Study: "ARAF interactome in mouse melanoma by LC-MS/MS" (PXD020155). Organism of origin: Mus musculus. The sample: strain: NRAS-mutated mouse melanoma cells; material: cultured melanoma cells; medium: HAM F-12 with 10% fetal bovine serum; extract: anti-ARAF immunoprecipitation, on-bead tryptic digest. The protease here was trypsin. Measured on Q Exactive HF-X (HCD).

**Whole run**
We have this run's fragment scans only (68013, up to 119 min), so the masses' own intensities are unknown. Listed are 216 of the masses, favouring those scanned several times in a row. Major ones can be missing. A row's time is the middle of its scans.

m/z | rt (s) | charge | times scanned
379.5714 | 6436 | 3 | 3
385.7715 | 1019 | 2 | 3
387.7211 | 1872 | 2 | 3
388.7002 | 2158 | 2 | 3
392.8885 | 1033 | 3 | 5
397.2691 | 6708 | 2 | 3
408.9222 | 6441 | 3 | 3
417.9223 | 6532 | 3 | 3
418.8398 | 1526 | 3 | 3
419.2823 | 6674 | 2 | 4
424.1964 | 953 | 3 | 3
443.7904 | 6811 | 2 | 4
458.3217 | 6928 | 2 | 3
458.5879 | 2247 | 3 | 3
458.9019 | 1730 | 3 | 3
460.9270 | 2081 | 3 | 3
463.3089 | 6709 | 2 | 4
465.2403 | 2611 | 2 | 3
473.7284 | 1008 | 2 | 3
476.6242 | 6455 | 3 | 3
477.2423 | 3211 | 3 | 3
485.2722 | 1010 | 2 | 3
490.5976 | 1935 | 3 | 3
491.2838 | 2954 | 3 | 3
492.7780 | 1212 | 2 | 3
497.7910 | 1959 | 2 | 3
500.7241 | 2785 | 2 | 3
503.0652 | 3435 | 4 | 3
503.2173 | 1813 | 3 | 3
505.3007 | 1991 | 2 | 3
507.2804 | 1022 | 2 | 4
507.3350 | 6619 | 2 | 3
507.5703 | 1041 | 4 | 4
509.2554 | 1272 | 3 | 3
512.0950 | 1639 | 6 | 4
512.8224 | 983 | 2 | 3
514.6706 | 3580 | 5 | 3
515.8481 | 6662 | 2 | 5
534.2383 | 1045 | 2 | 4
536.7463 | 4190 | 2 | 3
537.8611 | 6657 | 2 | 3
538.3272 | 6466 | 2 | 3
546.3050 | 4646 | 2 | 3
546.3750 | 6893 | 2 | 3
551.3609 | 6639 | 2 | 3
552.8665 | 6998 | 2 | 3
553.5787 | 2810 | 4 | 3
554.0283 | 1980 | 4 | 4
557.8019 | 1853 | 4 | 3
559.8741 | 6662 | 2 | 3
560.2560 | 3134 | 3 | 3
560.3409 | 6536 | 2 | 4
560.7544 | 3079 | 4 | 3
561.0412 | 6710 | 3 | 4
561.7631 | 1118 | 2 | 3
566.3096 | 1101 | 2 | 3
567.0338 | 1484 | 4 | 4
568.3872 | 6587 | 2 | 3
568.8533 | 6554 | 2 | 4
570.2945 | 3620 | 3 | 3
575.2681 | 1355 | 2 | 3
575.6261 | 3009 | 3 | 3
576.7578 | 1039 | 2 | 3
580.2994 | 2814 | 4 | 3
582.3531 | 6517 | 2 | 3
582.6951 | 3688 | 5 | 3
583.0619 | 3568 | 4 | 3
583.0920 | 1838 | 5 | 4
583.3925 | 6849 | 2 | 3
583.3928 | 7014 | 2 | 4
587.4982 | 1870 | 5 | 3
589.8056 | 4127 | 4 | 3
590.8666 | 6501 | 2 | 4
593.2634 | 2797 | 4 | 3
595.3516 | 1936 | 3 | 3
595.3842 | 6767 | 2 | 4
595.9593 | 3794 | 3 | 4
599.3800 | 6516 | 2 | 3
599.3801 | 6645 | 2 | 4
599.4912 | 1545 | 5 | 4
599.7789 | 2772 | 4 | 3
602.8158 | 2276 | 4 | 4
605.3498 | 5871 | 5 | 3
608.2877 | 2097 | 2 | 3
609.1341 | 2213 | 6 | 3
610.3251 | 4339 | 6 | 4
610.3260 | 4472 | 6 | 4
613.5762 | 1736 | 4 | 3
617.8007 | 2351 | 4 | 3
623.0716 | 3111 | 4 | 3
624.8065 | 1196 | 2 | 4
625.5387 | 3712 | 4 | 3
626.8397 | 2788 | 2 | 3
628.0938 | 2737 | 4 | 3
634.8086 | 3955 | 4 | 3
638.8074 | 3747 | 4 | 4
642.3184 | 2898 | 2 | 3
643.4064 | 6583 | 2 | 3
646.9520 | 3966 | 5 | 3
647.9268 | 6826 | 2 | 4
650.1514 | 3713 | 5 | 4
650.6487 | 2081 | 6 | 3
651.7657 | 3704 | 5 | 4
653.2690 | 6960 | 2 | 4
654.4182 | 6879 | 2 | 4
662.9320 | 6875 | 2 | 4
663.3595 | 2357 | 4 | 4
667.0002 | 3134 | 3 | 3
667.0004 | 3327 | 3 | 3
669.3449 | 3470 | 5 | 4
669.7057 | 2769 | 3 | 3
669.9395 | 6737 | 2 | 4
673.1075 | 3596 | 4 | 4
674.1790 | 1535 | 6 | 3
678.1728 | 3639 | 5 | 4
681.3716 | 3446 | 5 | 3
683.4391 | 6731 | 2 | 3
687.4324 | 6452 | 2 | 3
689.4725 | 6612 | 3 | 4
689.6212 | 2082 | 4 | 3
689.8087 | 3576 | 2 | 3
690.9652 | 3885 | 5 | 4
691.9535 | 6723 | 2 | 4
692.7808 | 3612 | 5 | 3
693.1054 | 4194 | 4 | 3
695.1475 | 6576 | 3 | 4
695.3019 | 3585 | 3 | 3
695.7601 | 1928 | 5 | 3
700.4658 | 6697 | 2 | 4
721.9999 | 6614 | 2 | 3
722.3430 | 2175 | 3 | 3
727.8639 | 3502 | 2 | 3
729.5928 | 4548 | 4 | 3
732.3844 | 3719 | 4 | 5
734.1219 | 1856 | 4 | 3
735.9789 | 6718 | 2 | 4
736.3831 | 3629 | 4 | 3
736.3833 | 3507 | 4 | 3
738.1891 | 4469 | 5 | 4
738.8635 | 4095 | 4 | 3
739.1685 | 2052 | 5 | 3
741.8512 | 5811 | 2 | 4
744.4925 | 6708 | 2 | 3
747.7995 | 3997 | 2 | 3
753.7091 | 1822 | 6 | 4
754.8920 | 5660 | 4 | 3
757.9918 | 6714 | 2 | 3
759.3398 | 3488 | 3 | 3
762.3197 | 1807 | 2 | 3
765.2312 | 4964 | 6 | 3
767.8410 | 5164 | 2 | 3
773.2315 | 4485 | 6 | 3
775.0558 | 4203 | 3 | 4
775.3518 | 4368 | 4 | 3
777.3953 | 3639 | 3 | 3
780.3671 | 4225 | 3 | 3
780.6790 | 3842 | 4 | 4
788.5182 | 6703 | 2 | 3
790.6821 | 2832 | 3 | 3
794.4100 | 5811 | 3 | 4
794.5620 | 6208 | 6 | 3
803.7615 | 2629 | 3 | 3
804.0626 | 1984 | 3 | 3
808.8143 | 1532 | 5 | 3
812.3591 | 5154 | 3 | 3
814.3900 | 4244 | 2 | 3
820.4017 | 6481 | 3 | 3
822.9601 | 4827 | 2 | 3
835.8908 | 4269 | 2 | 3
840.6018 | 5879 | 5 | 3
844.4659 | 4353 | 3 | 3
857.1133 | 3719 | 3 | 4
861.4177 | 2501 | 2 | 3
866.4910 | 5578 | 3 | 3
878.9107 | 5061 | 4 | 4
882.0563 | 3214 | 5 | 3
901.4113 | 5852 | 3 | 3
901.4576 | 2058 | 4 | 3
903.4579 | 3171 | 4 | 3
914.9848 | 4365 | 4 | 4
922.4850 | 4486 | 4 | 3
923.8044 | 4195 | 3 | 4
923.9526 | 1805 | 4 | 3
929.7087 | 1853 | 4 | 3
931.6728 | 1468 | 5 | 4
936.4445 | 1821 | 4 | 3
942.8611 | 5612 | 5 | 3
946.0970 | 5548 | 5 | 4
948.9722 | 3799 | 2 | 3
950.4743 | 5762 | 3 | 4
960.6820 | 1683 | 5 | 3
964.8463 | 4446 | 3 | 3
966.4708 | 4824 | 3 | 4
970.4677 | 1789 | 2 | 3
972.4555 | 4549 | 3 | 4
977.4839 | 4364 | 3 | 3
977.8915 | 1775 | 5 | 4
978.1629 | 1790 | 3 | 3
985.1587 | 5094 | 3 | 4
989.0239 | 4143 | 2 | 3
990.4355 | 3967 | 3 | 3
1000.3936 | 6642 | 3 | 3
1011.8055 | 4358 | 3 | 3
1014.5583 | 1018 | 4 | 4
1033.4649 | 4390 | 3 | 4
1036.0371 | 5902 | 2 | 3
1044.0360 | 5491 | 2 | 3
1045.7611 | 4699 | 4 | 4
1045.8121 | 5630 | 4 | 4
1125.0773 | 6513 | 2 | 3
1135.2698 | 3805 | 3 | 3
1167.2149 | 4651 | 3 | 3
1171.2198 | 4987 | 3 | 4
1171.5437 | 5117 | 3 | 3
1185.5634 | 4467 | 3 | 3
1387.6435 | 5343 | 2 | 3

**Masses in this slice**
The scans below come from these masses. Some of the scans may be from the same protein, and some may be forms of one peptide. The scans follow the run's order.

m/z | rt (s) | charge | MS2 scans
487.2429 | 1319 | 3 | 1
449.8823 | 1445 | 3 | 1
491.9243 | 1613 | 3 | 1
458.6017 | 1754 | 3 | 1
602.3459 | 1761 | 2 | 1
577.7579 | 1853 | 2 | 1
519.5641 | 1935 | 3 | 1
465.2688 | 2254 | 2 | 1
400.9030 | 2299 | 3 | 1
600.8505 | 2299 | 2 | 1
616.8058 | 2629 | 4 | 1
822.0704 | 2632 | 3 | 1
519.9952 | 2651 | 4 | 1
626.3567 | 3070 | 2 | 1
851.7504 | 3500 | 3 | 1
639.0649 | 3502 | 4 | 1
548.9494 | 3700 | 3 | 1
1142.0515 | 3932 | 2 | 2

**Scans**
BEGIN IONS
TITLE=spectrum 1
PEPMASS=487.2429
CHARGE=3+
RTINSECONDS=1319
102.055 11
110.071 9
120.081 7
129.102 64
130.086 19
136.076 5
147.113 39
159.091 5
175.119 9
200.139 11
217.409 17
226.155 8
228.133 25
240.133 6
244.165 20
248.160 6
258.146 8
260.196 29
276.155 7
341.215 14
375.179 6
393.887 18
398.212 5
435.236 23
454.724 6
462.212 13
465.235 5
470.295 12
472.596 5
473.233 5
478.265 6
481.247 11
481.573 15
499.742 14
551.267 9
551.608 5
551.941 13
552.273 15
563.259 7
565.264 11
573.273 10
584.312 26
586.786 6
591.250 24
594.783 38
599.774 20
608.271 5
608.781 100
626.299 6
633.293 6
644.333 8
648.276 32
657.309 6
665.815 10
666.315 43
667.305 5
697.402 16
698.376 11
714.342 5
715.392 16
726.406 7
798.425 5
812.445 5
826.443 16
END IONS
Peptide: RMSSEGPPRMSPK, 0.99
Source protein: Ataxin-2 (Atxn2, O70305)
Peak identities: y1+ +K (147.113) | y2+ +P (244.165) | y6+ (715.392) | y7+ +P (812.445) | y8++ +G (435.236) | y11++ +SSE (586.786) | b3+ +RMS (375.179) | b4+ +S (462.212) | b5+ +E (591.250) | b6+ +G (648.276) | b9++ +PPR (499.742) | b10++ +M (565.264) | b11++ +S (608.781) | b12++ +P (657.309) | y1-H2O+ (129.102) | y1-NH3+ (130.086) | y2-H2O+ (226.155) | y7-NH3++ (398.212) | b11-H2O++ (599.774) | a5+ (563.259) | p-NH3+++ (481.573) | Imm-E (102.055)

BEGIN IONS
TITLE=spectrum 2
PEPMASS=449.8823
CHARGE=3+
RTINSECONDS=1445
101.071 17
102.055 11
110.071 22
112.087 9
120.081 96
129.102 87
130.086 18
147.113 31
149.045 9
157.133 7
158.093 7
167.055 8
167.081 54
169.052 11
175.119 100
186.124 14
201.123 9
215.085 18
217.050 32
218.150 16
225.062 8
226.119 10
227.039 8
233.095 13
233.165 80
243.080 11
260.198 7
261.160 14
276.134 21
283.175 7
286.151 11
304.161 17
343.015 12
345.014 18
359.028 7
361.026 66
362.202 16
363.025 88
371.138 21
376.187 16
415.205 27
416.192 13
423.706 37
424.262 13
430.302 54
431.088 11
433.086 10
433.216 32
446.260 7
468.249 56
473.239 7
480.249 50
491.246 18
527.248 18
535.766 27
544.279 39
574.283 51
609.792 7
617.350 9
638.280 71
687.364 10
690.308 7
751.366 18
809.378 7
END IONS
Peptide: EMQLRQEEER, 0.99
Source protein: Splicing factor, proline- and glutamine-rich (Sfpq, Q8VIJ6)
Peak identities: y1+ +R (175.119) | y2+ +E (304.161) | y5+ +QEE (690.308) | y6++ +R (423.706) | y7++ +L (480.249) | y8++ +Q (544.279) | y9++ +M (609.792) | y1-NH3+ (158.093) | y2-H2O+ (286.151) | y8-NH3++ (535.766) | b2-H2O+ (243.080) | b3-H2O+ (371.138) | a1+ (102.055) | a2+ (233.095) | Imm-Q (101.071) | Imm-R-NH3 (112.087)

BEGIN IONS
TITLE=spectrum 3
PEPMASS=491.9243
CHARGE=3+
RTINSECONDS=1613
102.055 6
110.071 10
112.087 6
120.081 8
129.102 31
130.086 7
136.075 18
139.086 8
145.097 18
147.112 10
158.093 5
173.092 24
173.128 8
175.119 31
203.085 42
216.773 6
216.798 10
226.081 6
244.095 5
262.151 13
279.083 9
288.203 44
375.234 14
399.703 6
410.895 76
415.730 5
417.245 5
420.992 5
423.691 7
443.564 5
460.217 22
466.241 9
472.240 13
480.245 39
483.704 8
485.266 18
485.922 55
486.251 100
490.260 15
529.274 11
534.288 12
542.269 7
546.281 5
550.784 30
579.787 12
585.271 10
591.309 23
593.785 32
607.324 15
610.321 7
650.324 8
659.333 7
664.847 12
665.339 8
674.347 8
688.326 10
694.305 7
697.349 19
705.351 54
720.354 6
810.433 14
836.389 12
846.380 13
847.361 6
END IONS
Peptide: QDLMRRQEELR, 0.99
Source protein: Splicing factor, proline- and glutamine-rich (Sfpq, Q8VIJ6) (or a close relative)
Peak identities: y1+ +R (175.119) | y2+ +L (288.203) | y3+ +E (417.245) | y4+ +E (546.281) | y5+ +Q (674.347) | y6++ +R (415.730) | y9+++ +LMR (410.895) | b2+ +QD (244.095) | b8++ (529.274) | b9++ +E (593.785) | b10++ +L (650.324) | y1-NH3+ (158.093) | y7-NH3++ (485.266) | y8-NH3++ (550.784) | y9-NH3++ (607.324) | y10-NH3++ (664.847) | b2-H2O+ (226.081) | b9-NH3++ (585.271) | p-H2O+++ (485.922) | p-NH3+++ (486.251) | Imm-E (102.055) | Imm-R-NH3 (112.087)
Probable second peptide in the scan: M[Oxidation]MNTDLSR (2+, m/z 492.22): y2+ (262.151) | b2+ (279.083) | y3+ (375.234) | y4+ (490.260) | y5+ (591.309) | y6+ (705.351) | y7+ (836.389)

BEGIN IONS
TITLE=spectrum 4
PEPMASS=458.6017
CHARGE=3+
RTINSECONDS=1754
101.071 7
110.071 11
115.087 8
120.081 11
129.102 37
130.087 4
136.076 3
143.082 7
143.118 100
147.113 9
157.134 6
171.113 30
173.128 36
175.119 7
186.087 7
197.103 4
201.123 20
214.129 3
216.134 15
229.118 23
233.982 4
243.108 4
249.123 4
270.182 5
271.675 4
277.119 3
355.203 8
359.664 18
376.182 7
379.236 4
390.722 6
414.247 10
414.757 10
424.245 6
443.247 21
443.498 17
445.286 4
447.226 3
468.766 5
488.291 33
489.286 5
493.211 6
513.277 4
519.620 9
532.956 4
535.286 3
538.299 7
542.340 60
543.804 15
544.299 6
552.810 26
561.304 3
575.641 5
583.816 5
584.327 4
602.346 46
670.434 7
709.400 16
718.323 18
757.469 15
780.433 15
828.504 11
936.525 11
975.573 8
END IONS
Peptide: GIVEFASKPAARK, 0.99
Source protein: Splicing factor, proline- and glutamine-rich (Sfpq, Q8VIJ6)
Peak identities: y1+ +K (147.113) | y4+ +AAR (445.286) | y5+ +P (542.340) | y5++ (271.675) | y6+ +K (670.434) | y7+ +S (757.469) | y7++ (379.236) | y8+ +A (828.504) | y8++ (414.757) | y9+ +F (975.573) | y9++ (488.291) | y10++ +E (552.810) | y11++ +V (602.346) | b2+ +GI (171.113) | b3+ +V (270.182) | y1-H2O+ (129.102) | y1-NH3+ (130.087) | y10-H2O++ (543.804) | y10-NH3++ (544.299) | a2+ (143.118) | int. VE-CO (201.123) | int. SK (216.134) | int. VE (229.118) | int. EF-CO (249.123) | int. EF (277.119) | int. VEFA (447.226) | Imm-F (120.081)
Probable second peptide in the scan: AALGQGVAPVHTQK (3+, m/z 459.59): b2+ (143.082) | y4+ (513.277) | y6+ (709.400) | y7+ (780.433) | y9+ (936.525)

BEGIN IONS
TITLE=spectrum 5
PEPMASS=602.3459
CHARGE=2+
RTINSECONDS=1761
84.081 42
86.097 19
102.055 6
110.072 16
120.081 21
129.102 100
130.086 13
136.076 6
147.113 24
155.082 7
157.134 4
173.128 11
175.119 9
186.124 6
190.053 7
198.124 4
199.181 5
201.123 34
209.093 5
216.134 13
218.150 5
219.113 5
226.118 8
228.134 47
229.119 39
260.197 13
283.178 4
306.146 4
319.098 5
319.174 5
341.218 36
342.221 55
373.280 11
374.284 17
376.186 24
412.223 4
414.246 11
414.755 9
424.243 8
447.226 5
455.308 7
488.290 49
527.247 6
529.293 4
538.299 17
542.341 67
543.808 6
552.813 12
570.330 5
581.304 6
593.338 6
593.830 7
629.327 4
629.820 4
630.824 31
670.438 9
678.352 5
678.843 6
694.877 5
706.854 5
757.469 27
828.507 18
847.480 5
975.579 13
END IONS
Compared with scan 4, this peptide measures about 170.11 Da lighter. Recurring here: that scan's y5+, y6+, y7+, y8+, y8++, y9+, y9++ and y10++.
Peptide: VEFASKPAARK, 0.99
Source protein: Splicing factor, proline- and glutamine-rich (Sfpq, Q8VIJ6)
Peak identities: y1+ +K (147.113) | y5+ (542.341) | y6+ +K (670.438) | y7+ +S (757.469) | y8+ +A (828.507) | y8++ (414.755) | y9+ +F (975.579) | y9++ (488.290) | y10++ +E (552.813) | b2+ +VE (229.119) | b3+ +F (376.186) | b4+ +A (447.226) | b10++ (529.293) | y1-H2O+ (129.102) | y1-NH3+ (130.086) | y10-H2O++ (543.808) | a2+ (201.123) | p-H2O++ (593.338) | p-NH3++ (593.830) | int. FAS (306.146) | Imm-K-NH3 (84.081) | Imm-E (102.055) | Imm-F (120.081)

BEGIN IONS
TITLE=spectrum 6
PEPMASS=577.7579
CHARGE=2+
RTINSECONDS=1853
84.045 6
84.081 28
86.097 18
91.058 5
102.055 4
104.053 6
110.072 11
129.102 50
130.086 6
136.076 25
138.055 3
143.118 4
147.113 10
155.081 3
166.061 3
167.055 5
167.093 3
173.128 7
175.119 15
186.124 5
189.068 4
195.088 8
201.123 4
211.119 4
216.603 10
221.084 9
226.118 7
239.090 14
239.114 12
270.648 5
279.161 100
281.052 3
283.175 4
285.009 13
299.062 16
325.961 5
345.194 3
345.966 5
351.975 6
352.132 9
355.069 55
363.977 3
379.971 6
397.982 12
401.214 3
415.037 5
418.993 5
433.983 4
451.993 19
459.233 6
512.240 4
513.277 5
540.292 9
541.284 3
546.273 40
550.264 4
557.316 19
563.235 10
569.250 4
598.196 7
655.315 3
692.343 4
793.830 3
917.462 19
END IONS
Peptide: MGYMDPRER, 0.95
Source protein: Splicing factor, proline- and glutamine-rich (Sfpq, Q8VIJ6)
Peak identities: y1+ +R (175.119) | y4+ +PRE (557.316) | y4++ (279.161) | y8++ (512.240) | b2+ +MG (189.068) | b3+ +Y (352.132) | b5+ +MD (598.196) | y4-NH3+ (540.292) | y4-NH3++ (270.648) | y5-NH3+ (655.315) | p-NH3++ (569.250) | Imm-E-H2O (84.045) | Imm-E (102.055) | Imm-M (104.053) | Imm-Y (136.076)

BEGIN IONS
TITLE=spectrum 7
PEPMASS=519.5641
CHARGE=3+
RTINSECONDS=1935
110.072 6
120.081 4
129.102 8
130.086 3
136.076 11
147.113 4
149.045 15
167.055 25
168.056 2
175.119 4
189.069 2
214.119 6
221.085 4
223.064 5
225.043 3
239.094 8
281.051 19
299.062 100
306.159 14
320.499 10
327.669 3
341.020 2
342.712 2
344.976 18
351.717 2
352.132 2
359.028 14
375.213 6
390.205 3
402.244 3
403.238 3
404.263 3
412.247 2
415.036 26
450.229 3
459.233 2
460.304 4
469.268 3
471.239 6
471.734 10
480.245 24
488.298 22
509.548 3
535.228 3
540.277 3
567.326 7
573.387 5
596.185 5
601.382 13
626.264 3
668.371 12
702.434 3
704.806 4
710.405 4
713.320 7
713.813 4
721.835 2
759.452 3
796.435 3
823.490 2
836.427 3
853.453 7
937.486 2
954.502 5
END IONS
Compared with scan 6, this peptide measures about 402.17 Da heavier. Recurring here: that scan's b2+, b3+ and y1+. Moved by the same mass, divided by the ion's charge: that scan's y4++ to 480.245 (y7++ here), y8++ to 713.320 (y11++ here).
Peptide: MGYMDPRERDMR, 0.99
Source protein: Splicing factor, proline- and glutamine-rich (Sfpq, Q8VIJ6)
Peak identities: y1+ +R (175.119) | y2+ +M (306.159) | y7++ (480.245) | y11++ (713.320) | b2+ +MG (189.069) | b3+ +Y (352.132) | b10++ (626.264) | y7-H2O++ (471.239) | y7-NH3++ (471.734) | y11-NH3++ (704.806) | Imm-Y (136.076)
Probable second peptide in the scan: RAFIITGQTYTRK (3+, m/z 518.96): y1+ (147.113) | b3+ (375.213) | y3+ (404.263) | b4+ (488.298) | y4+ (567.326) | b5+ (601.382) | y5+ (668.371) | b7+ (759.452) | y6+ (796.435) | y7+ (853.453) | y8+ (954.502)

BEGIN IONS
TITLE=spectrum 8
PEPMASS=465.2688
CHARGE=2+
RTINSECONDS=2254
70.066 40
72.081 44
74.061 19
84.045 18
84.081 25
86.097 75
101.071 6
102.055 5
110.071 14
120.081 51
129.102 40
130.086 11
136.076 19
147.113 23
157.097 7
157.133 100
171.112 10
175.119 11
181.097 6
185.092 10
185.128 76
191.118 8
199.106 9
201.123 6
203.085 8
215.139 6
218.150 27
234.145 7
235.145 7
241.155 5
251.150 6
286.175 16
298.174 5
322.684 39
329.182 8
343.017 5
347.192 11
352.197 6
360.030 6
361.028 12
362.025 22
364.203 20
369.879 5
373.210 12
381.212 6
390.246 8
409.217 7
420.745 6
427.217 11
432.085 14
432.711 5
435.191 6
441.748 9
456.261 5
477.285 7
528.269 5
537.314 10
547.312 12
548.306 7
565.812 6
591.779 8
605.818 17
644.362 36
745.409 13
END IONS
Peptide: ALTPSIEAK, 0.99
Source protein: Ataxin-2 (Atxn2, O70305)
Peak identities: y1+ +K (147.113) | y2+ +A (218.150) | y3+ +E (347.192) | y5+ +SI (547.312) | y6+ +P (644.362) | y6++ (322.684) | y7+ +T (745.409) | y7++ (373.210) | b2+ +AL (185.128) | b3+ +T (286.175) | y1-H2O+ (129.102) | y1-NH3+ (130.086) | y2-NH3+ (201.123) | y3-H2O+ (329.182) | y7-H2O++ (364.203) | y8-H2O++ (420.745) | a2+ (157.133) | p-H2O++ (456.261) | int. PS-CO (157.097) | int. TP-CO (171.112) | int. TP-H2O (181.097) | int. PS (185.092) | int. TP (199.106) | int. LT (215.139) | int. PSI (298.174) | int. PSIE (427.217) | Imm-P (70.066) | Imm-T (74.061) | Imm-E-H2O (84.045) | Imm-K-NH3 (84.081) | Imm-L/I (86.097) | Imm-E (102.055)

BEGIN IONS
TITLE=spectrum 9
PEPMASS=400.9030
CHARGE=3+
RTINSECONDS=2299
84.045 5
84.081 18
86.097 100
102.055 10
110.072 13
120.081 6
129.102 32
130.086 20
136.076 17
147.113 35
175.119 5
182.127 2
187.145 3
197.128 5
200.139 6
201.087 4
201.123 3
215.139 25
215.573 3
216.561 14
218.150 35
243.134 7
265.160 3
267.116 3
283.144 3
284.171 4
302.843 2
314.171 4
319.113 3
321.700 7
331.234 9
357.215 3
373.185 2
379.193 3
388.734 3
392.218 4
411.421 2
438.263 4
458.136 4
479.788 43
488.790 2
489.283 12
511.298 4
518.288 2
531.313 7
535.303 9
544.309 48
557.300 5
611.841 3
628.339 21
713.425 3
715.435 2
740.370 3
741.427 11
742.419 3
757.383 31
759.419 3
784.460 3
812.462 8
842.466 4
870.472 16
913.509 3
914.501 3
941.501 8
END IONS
Peptide: LESRALAEIAK, 0.99
Source protein: Splicing factor, proline- and glutamine-rich (Sfpq, Q8VIJ6)
Peak identities: y1+ +K (147.113) | y2+ +A (218.150) | y3+ +I (331.234) | y5+ +AE (531.313) | y7+ +AL (715.435) | y9++ +SR (479.788) | y10++ +E (544.309) | b2+ +LE (243.134) | b5+ +SRA (557.300) | b7+ +LA (741.427) | b8+ +E (870.472) | y1-H2O+ (129.102) | y1-NH3+ (130.086) | y2-H2O+ (200.139) | y2-NH3+ (201.123) | y10-H2O++ (535.303) | a2+ (215.139) | int. AE (201.087) | int. LAE (314.171) | int. ESR (373.185) | Imm-E-H2O (84.045) | Imm-K-NH3 (84.081) | Imm-L/I (86.097) | Imm-E (102.055)

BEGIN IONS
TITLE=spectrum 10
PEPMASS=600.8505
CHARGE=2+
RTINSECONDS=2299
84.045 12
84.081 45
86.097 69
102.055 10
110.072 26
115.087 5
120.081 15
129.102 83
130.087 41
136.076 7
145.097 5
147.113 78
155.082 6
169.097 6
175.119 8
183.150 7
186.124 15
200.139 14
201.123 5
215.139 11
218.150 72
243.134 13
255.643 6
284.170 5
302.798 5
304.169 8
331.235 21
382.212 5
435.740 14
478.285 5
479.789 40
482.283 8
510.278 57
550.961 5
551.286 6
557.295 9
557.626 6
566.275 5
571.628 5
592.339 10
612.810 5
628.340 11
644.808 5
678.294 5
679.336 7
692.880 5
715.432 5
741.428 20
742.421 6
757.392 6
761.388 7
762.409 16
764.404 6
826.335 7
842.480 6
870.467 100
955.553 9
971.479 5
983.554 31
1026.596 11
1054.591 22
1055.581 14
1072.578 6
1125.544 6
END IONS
The same neutral mass as scan 9, in a different charge state and at about the same time. Recurring here: scan 9's b2+, b7+, b8+, y1+, y2+, y3+, y7+ and y9++.
Peptide: LESRALAEIAK, 0.99
Source protein: Splicing factor, proline- and glutamine-rich (Sfpq, Q8VIJ6)
Peak identities: y1+ +K (147.113) | y2+ +A (218.150) | y3+ +I (331.235) | y7+ (715.432) | y9++ +SR (479.789) | b2+ +LE (243.134) | b7+ (741.428) | b8+ +E (870.467) | b8++ (435.740) | b9+ +I (983.554) | b10+ +A (1054.591) | y1-H2O+ (129.102) | y1-NH3+ (130.087) | y2-H2O+ (200.139) | y2-NH3+ (201.123) | a2+ (215.139) | a9+ (955.553) | a10+ (1026.596) | p-NH3++ (592.339) | Imm-E-H2O (84.045) | Imm-K-NH3 (84.081) | Imm-L/I (86.097) | Imm-E (102.055)

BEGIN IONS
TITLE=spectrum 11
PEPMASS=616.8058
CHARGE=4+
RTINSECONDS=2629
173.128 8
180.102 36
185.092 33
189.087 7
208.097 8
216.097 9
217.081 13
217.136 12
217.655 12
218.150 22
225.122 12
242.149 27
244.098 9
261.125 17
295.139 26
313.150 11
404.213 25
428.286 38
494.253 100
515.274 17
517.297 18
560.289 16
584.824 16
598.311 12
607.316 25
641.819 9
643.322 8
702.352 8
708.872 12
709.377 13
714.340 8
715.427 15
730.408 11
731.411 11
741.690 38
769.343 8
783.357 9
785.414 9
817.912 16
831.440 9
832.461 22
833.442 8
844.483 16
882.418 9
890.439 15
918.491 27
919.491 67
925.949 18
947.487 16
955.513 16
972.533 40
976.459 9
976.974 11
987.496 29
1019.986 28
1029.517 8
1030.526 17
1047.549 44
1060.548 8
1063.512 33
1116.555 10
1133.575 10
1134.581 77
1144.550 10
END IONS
Peptide: LQPSSTSESMDQLLSKNREGEK, 0.90
Source protein: Ataxin-2 (Atxn2, O70305)
Peak identities: y8+ (947.487) | y12++ (708.872) | y14++ +SM (817.912) | y15++ +E (882.418) | y16++ +S (925.949) | y17++ +T (976.459) | y18++ +S (1019.986) | y19++ +S (1063.512) | y20+++ +P (741.690) | b2+ +LQ (242.149) | y6-H2O+ (714.340) | b2-NH3+ (225.122) | y12++ 13C (709.377)

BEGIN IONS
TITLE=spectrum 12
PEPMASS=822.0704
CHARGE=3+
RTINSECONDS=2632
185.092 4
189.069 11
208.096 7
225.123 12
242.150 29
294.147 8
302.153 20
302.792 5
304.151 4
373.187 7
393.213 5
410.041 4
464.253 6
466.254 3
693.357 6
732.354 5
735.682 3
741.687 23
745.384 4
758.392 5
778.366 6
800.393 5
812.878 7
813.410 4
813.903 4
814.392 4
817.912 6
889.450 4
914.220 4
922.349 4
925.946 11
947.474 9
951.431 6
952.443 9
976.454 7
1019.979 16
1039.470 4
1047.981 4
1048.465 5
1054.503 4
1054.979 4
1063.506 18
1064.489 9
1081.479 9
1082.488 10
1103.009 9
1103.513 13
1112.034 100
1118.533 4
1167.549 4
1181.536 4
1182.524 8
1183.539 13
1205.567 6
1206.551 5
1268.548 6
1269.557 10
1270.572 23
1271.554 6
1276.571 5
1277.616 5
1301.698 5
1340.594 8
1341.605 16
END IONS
Same neutral mass as scan 11, in a different charge state and at about the same time. Recurring here: that scan's b2+, y8+, y14++, y16++, y17++, y18++, y19++ and y20+++.
Peptide: LQPSSTSESMDQLLSKNREGEK, 0.90
Source protein: Ataxin-2 (Atxn2, O70305)
Peak identities: y6+ (732.354) | y8+ +SK (947.474) | y11+ +QLL (1301.698) | y14++ +SMD (817.912) | y16++ +SE (925.946) | y17++ +T (976.454) | y18++ +S (1019.979) | y19++ +S (1063.506) | y20++ +P (1112.034) | y20+++ (741.687) | b2+ +LQ (242.150) | b10+ (1048.465) | y19-H2O++ (1054.503) | y19-NH3++ (1054.979) | y20-H2O++ (1103.009) | y20-NH3++ (1103.513) | y21-NH3++ (1167.549) | b2-NH3+ (225.123) | int. PS (185.092)
Probable second peptide in the scan: MGIASTEEETQAVM[Oxidation]K (2+, m/z 820.88): b2+ (189.069) | y2+ (294.147) | b3+ (302.153) | b4+ (373.187) | y3+ (393.213) | y4+ (464.253) | y6+ (693.357) | y10+ (1181.536)

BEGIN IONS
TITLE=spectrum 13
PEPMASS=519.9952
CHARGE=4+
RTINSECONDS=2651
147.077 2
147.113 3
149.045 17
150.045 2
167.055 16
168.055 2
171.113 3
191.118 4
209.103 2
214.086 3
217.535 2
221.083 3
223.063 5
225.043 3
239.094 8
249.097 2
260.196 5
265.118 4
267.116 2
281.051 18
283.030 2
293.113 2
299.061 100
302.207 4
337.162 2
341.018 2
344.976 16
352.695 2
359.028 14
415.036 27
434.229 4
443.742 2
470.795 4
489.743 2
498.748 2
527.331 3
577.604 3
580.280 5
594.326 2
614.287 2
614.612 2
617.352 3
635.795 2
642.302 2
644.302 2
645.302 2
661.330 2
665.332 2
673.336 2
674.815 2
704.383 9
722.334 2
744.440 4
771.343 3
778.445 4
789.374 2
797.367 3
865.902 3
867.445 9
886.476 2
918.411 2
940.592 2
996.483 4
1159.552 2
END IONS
Peptide: FAQHGTFEYEYSQRWK, 0.99
Source protein: Splicing factor, proline- and glutamine-rich (Sfpq, Q8VIJ6)
Peak identities: y1+ +K (147.113) | y4+ +QRW (617.352) | y5+ +S (704.383) | y5++ (352.695) | y6+ +Y (867.445) | y6++ (434.229) | y7+ +E (996.483) | y7++ (498.748) | y8+ +Y (1159.552) | y8++ (580.280) | y12++ (797.367) | y13++ +H (865.902) | y13+++ (577.604) | b6+ (642.302) | b7+ +F (789.374) | b8+ +E (918.411) | y7-H2O++ (489.743) | y9-H2O++ (635.795) | a2+ (191.118)

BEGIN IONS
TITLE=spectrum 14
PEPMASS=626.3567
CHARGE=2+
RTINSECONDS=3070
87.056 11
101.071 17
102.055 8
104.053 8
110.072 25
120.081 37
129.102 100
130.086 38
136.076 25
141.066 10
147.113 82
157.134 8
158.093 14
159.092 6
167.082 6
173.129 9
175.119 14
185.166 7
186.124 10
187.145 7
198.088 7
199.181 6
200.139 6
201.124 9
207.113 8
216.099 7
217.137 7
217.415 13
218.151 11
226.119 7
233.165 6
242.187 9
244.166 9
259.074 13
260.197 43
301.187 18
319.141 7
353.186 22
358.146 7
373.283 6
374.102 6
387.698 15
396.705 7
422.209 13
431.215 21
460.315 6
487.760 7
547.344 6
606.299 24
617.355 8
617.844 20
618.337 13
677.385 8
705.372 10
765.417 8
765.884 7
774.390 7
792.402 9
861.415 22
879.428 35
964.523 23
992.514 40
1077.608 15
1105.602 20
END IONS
Peptide: RGSASFVSSLLK, 0.99
Source protein: CDKN2A-interacting protein (Cdkn2aip, Q8BI72)
Peak identities: y1+ +K (147.113) | y2+ +L (260.197) | y3+ +L (373.283) | y4+ +S (460.315) | y5+ +S (547.344) | b6+ (606.299) | b7+ +V (705.372) | b7++ (353.186) | b8+ +S (792.402) | b8++ (396.705) | b9+ +S (879.428) | b10+ +L (992.514) | b11+ +L (1105.602) | y1-H2O+ (129.102) | y1-NH3+ (130.086) | y2-H2O+ (242.187) | y11-H2O+ (1077.608) | b8-H2O+ (774.390) | b8-H2O++ (387.698) | b9-H2O+ (861.415) | b9-H2O++ (431.215) | b10-H2O++ (487.760) | a10+ (964.523) | p-H2O++ (617.355) | p-NH3++ (617.844) | int. SL-CO (173.129) | int. GSA-H2O (198.088) | int. SL (201.124) | int. GSA (216.099) | Imm-F (120.081)

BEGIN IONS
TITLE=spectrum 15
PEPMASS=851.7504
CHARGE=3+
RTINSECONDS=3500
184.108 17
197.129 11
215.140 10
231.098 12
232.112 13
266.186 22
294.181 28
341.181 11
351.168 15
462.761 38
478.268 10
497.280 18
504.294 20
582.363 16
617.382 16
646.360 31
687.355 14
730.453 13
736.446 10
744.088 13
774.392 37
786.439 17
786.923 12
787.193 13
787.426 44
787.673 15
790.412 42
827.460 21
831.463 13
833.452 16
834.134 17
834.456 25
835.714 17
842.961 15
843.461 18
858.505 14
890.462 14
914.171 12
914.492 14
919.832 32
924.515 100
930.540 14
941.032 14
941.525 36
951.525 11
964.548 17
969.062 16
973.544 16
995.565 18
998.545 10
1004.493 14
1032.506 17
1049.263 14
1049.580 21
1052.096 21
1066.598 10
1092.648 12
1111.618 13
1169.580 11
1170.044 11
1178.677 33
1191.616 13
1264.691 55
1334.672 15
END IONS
Peptide: NDFRLQPSSTSESMDQLLSKNR, 0.90
Source protein: Ataxin-2 (Atxn2, O70305)
Peak identities: y4+ (504.294) | y5+ +L (617.382) | y6+ +L (730.453) | y7+ +Q (858.505) | y8+ +D (973.544) | y10+ +SM (1191.616) | b6+ (774.392) | y8-H2O++ (478.268)

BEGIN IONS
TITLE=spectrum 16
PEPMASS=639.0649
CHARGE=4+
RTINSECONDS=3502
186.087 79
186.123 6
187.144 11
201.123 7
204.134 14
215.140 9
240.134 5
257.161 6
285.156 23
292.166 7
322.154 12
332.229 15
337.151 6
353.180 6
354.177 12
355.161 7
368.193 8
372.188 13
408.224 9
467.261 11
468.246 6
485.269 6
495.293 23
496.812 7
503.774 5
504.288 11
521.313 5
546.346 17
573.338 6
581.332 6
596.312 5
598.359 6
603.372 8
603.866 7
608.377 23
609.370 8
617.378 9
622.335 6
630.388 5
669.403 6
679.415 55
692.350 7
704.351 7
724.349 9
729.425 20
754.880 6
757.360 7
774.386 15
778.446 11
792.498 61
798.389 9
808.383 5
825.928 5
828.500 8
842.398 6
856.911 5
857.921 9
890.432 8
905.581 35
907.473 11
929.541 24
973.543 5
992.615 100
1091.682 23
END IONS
Same neutral mass as scan 15, in a different charge state and at about the same time. Shared peaks include scan 15's b6+, y4+, y5+ and y8+.
Peptide: NDFRLQPSSTSESMDQLLSKNR, 0.90
Source protein: Ataxin-2 (Atxn2, O70305)
Peak identities: y4+ (504.288) | y5+ +L (617.378) | y8+ +DQL (973.543) | y10++ +SM (596.312) | y12++ +SE (704.351) | y13++ +T (754.880) | y14++ +S (798.389) | y16++ +PS (890.432) | b6+ (774.386) | b6-NH3+ (757.360)

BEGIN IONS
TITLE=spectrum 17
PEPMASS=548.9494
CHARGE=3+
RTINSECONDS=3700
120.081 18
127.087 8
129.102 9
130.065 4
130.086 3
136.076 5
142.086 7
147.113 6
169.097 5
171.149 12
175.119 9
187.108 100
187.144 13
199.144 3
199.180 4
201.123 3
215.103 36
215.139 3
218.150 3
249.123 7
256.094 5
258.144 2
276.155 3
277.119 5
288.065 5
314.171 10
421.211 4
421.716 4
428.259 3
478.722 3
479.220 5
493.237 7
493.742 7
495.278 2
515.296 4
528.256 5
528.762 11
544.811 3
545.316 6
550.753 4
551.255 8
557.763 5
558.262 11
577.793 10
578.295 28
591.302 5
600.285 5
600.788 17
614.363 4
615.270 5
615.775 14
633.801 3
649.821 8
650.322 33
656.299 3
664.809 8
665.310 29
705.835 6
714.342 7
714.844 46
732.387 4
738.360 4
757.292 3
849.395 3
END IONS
Peptide: TSPAGGTWSSVVSGVPR, 0.90
Source protein: Ataxin-2 (Atxn2, O70305)
Peak identities: y1+ +R (175.119) | y4+ +GVP (428.259) | y5+ +S (515.296) | y6+ +V (614.363) | a3+ (258.144)

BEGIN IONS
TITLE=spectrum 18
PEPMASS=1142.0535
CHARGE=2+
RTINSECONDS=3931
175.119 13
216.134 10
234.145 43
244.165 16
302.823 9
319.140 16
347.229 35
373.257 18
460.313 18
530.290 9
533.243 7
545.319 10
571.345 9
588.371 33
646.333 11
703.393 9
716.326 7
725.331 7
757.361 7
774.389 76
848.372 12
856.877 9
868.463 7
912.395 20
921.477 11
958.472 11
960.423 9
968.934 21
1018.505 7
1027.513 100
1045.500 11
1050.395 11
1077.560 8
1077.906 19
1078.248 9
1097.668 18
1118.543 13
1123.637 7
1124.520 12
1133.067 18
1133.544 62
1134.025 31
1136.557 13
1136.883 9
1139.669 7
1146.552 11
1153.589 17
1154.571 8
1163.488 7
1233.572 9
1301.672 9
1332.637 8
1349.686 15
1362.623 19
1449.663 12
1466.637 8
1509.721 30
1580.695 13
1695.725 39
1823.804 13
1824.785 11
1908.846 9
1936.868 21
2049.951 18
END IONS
Compared with scan 15, the neutral mass is about 270.14 Da lighter. Shared peaks include scan 15's b6+. Moved by the same mass: scan 15's y6+ to 460.313 (y4+ here), y7+ to 588.371 (y5+ here), y8+ to 703.393 (y6+ here), y10+ to 921.477 (y8+ here).
Peptide: NDFRLQPSSTSESMDQLLSK, 0.99
Source protein: Ataxin-2 (Atxn2, O70305)
Peak identities: y2+ +SK (234.145) | y3+ +L (347.229) | y4+ +L (460.313) | y5+ +Q (588.371) | y6+ +D (703.393) | y8+ +SM (921.477) | y14+ (1509.721) | y18++ (1027.513) | b4+ (533.243) | b5+ +L (646.333) | b6+ +Q (774.389) | b8+ +PS (958.472) | b9+ +S (1045.500) | b10+ +T (1146.552) | b11+ +S (1233.572) | b12+ +E (1362.623) | b13+ +S (1449.663) | b13++ (725.331) | b14+ +M (1580.695) | b15+ +D (1695.725) | b15++ (848.372) | b16+ +Q (1823.804) | b16++ (912.395) | b17+ +L (1936.868) | b17++ (968.934) | b18+ +L (2049.951) | y2-H2O+ (216.134) | y5-NH3+ (571.345) | y18-H2O++ (1018.505) | b6-NH3+ (757.361) | b13-H2O++ (716.326) | b17-NH3++ (960.423) | p-NH3++ (1133.544) | int. FRLQ (545.319)

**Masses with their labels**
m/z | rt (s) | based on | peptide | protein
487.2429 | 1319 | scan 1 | RMSSEGPPRMSPK | Atxn2
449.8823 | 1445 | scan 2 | EMQLRQEEER | Sfpq
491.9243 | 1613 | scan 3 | QDLMRRQEELR | Sfpq (or a close relative)
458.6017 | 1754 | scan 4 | GIVEFASKPAARK | Sfpq
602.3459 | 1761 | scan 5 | VEFASKPAARK | Sfpq
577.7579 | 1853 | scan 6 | MGYMDPRER | Sfpq
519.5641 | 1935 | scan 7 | MGYMDPRERDMR | Sfpq
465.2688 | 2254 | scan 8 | ALTPSIEAK | Atxn2
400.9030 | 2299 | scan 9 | LESRALAEIAK | Sfpq
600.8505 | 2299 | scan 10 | LESRALAEIAK | Sfpq
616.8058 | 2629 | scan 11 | LQPSSTSESMDQLLSKNREGEK | Atxn2
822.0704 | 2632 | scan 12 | LQPSSTSESMDQLLSKNREGEK | Atxn2
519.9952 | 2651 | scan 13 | FAQHGTFEYEYSQRWK | Sfpq
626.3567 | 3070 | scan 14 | RGSASFVSSLLK | Cdkn2aip
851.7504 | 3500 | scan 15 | NDFRLQPSSTSESMDQLLSKNR | Atxn2
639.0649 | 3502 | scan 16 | NDFRLQPSSTSESMDQLLSKNR | Atxn2
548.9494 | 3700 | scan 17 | TSPAGGTWSSVVSGVPR | Atxn2
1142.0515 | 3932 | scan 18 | NDFRLQPSSTSESMDQLLSK | Atxn2

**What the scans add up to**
- Scans 1, 8, 11, 12, 15, 16, 17 and 18: 6 peptides of Ataxin-2 (Atxn2, O70305). These scans cover residues 583-595, 635-651, 708-716 and 771-796 of its 1285 residues.
- Scans 2, 3, 4, 5, 6, 7, 9, 10 and 13: 8 peptides of Splicing factor, proline- and glutamine-rich (Sfpq, Q8VIJ6). These scans cover residues 331-341, 406-418, 472-487, 529-539, 554-563 and 592-603 of its 699 residues. 1 of the peptides could also come from a close relative.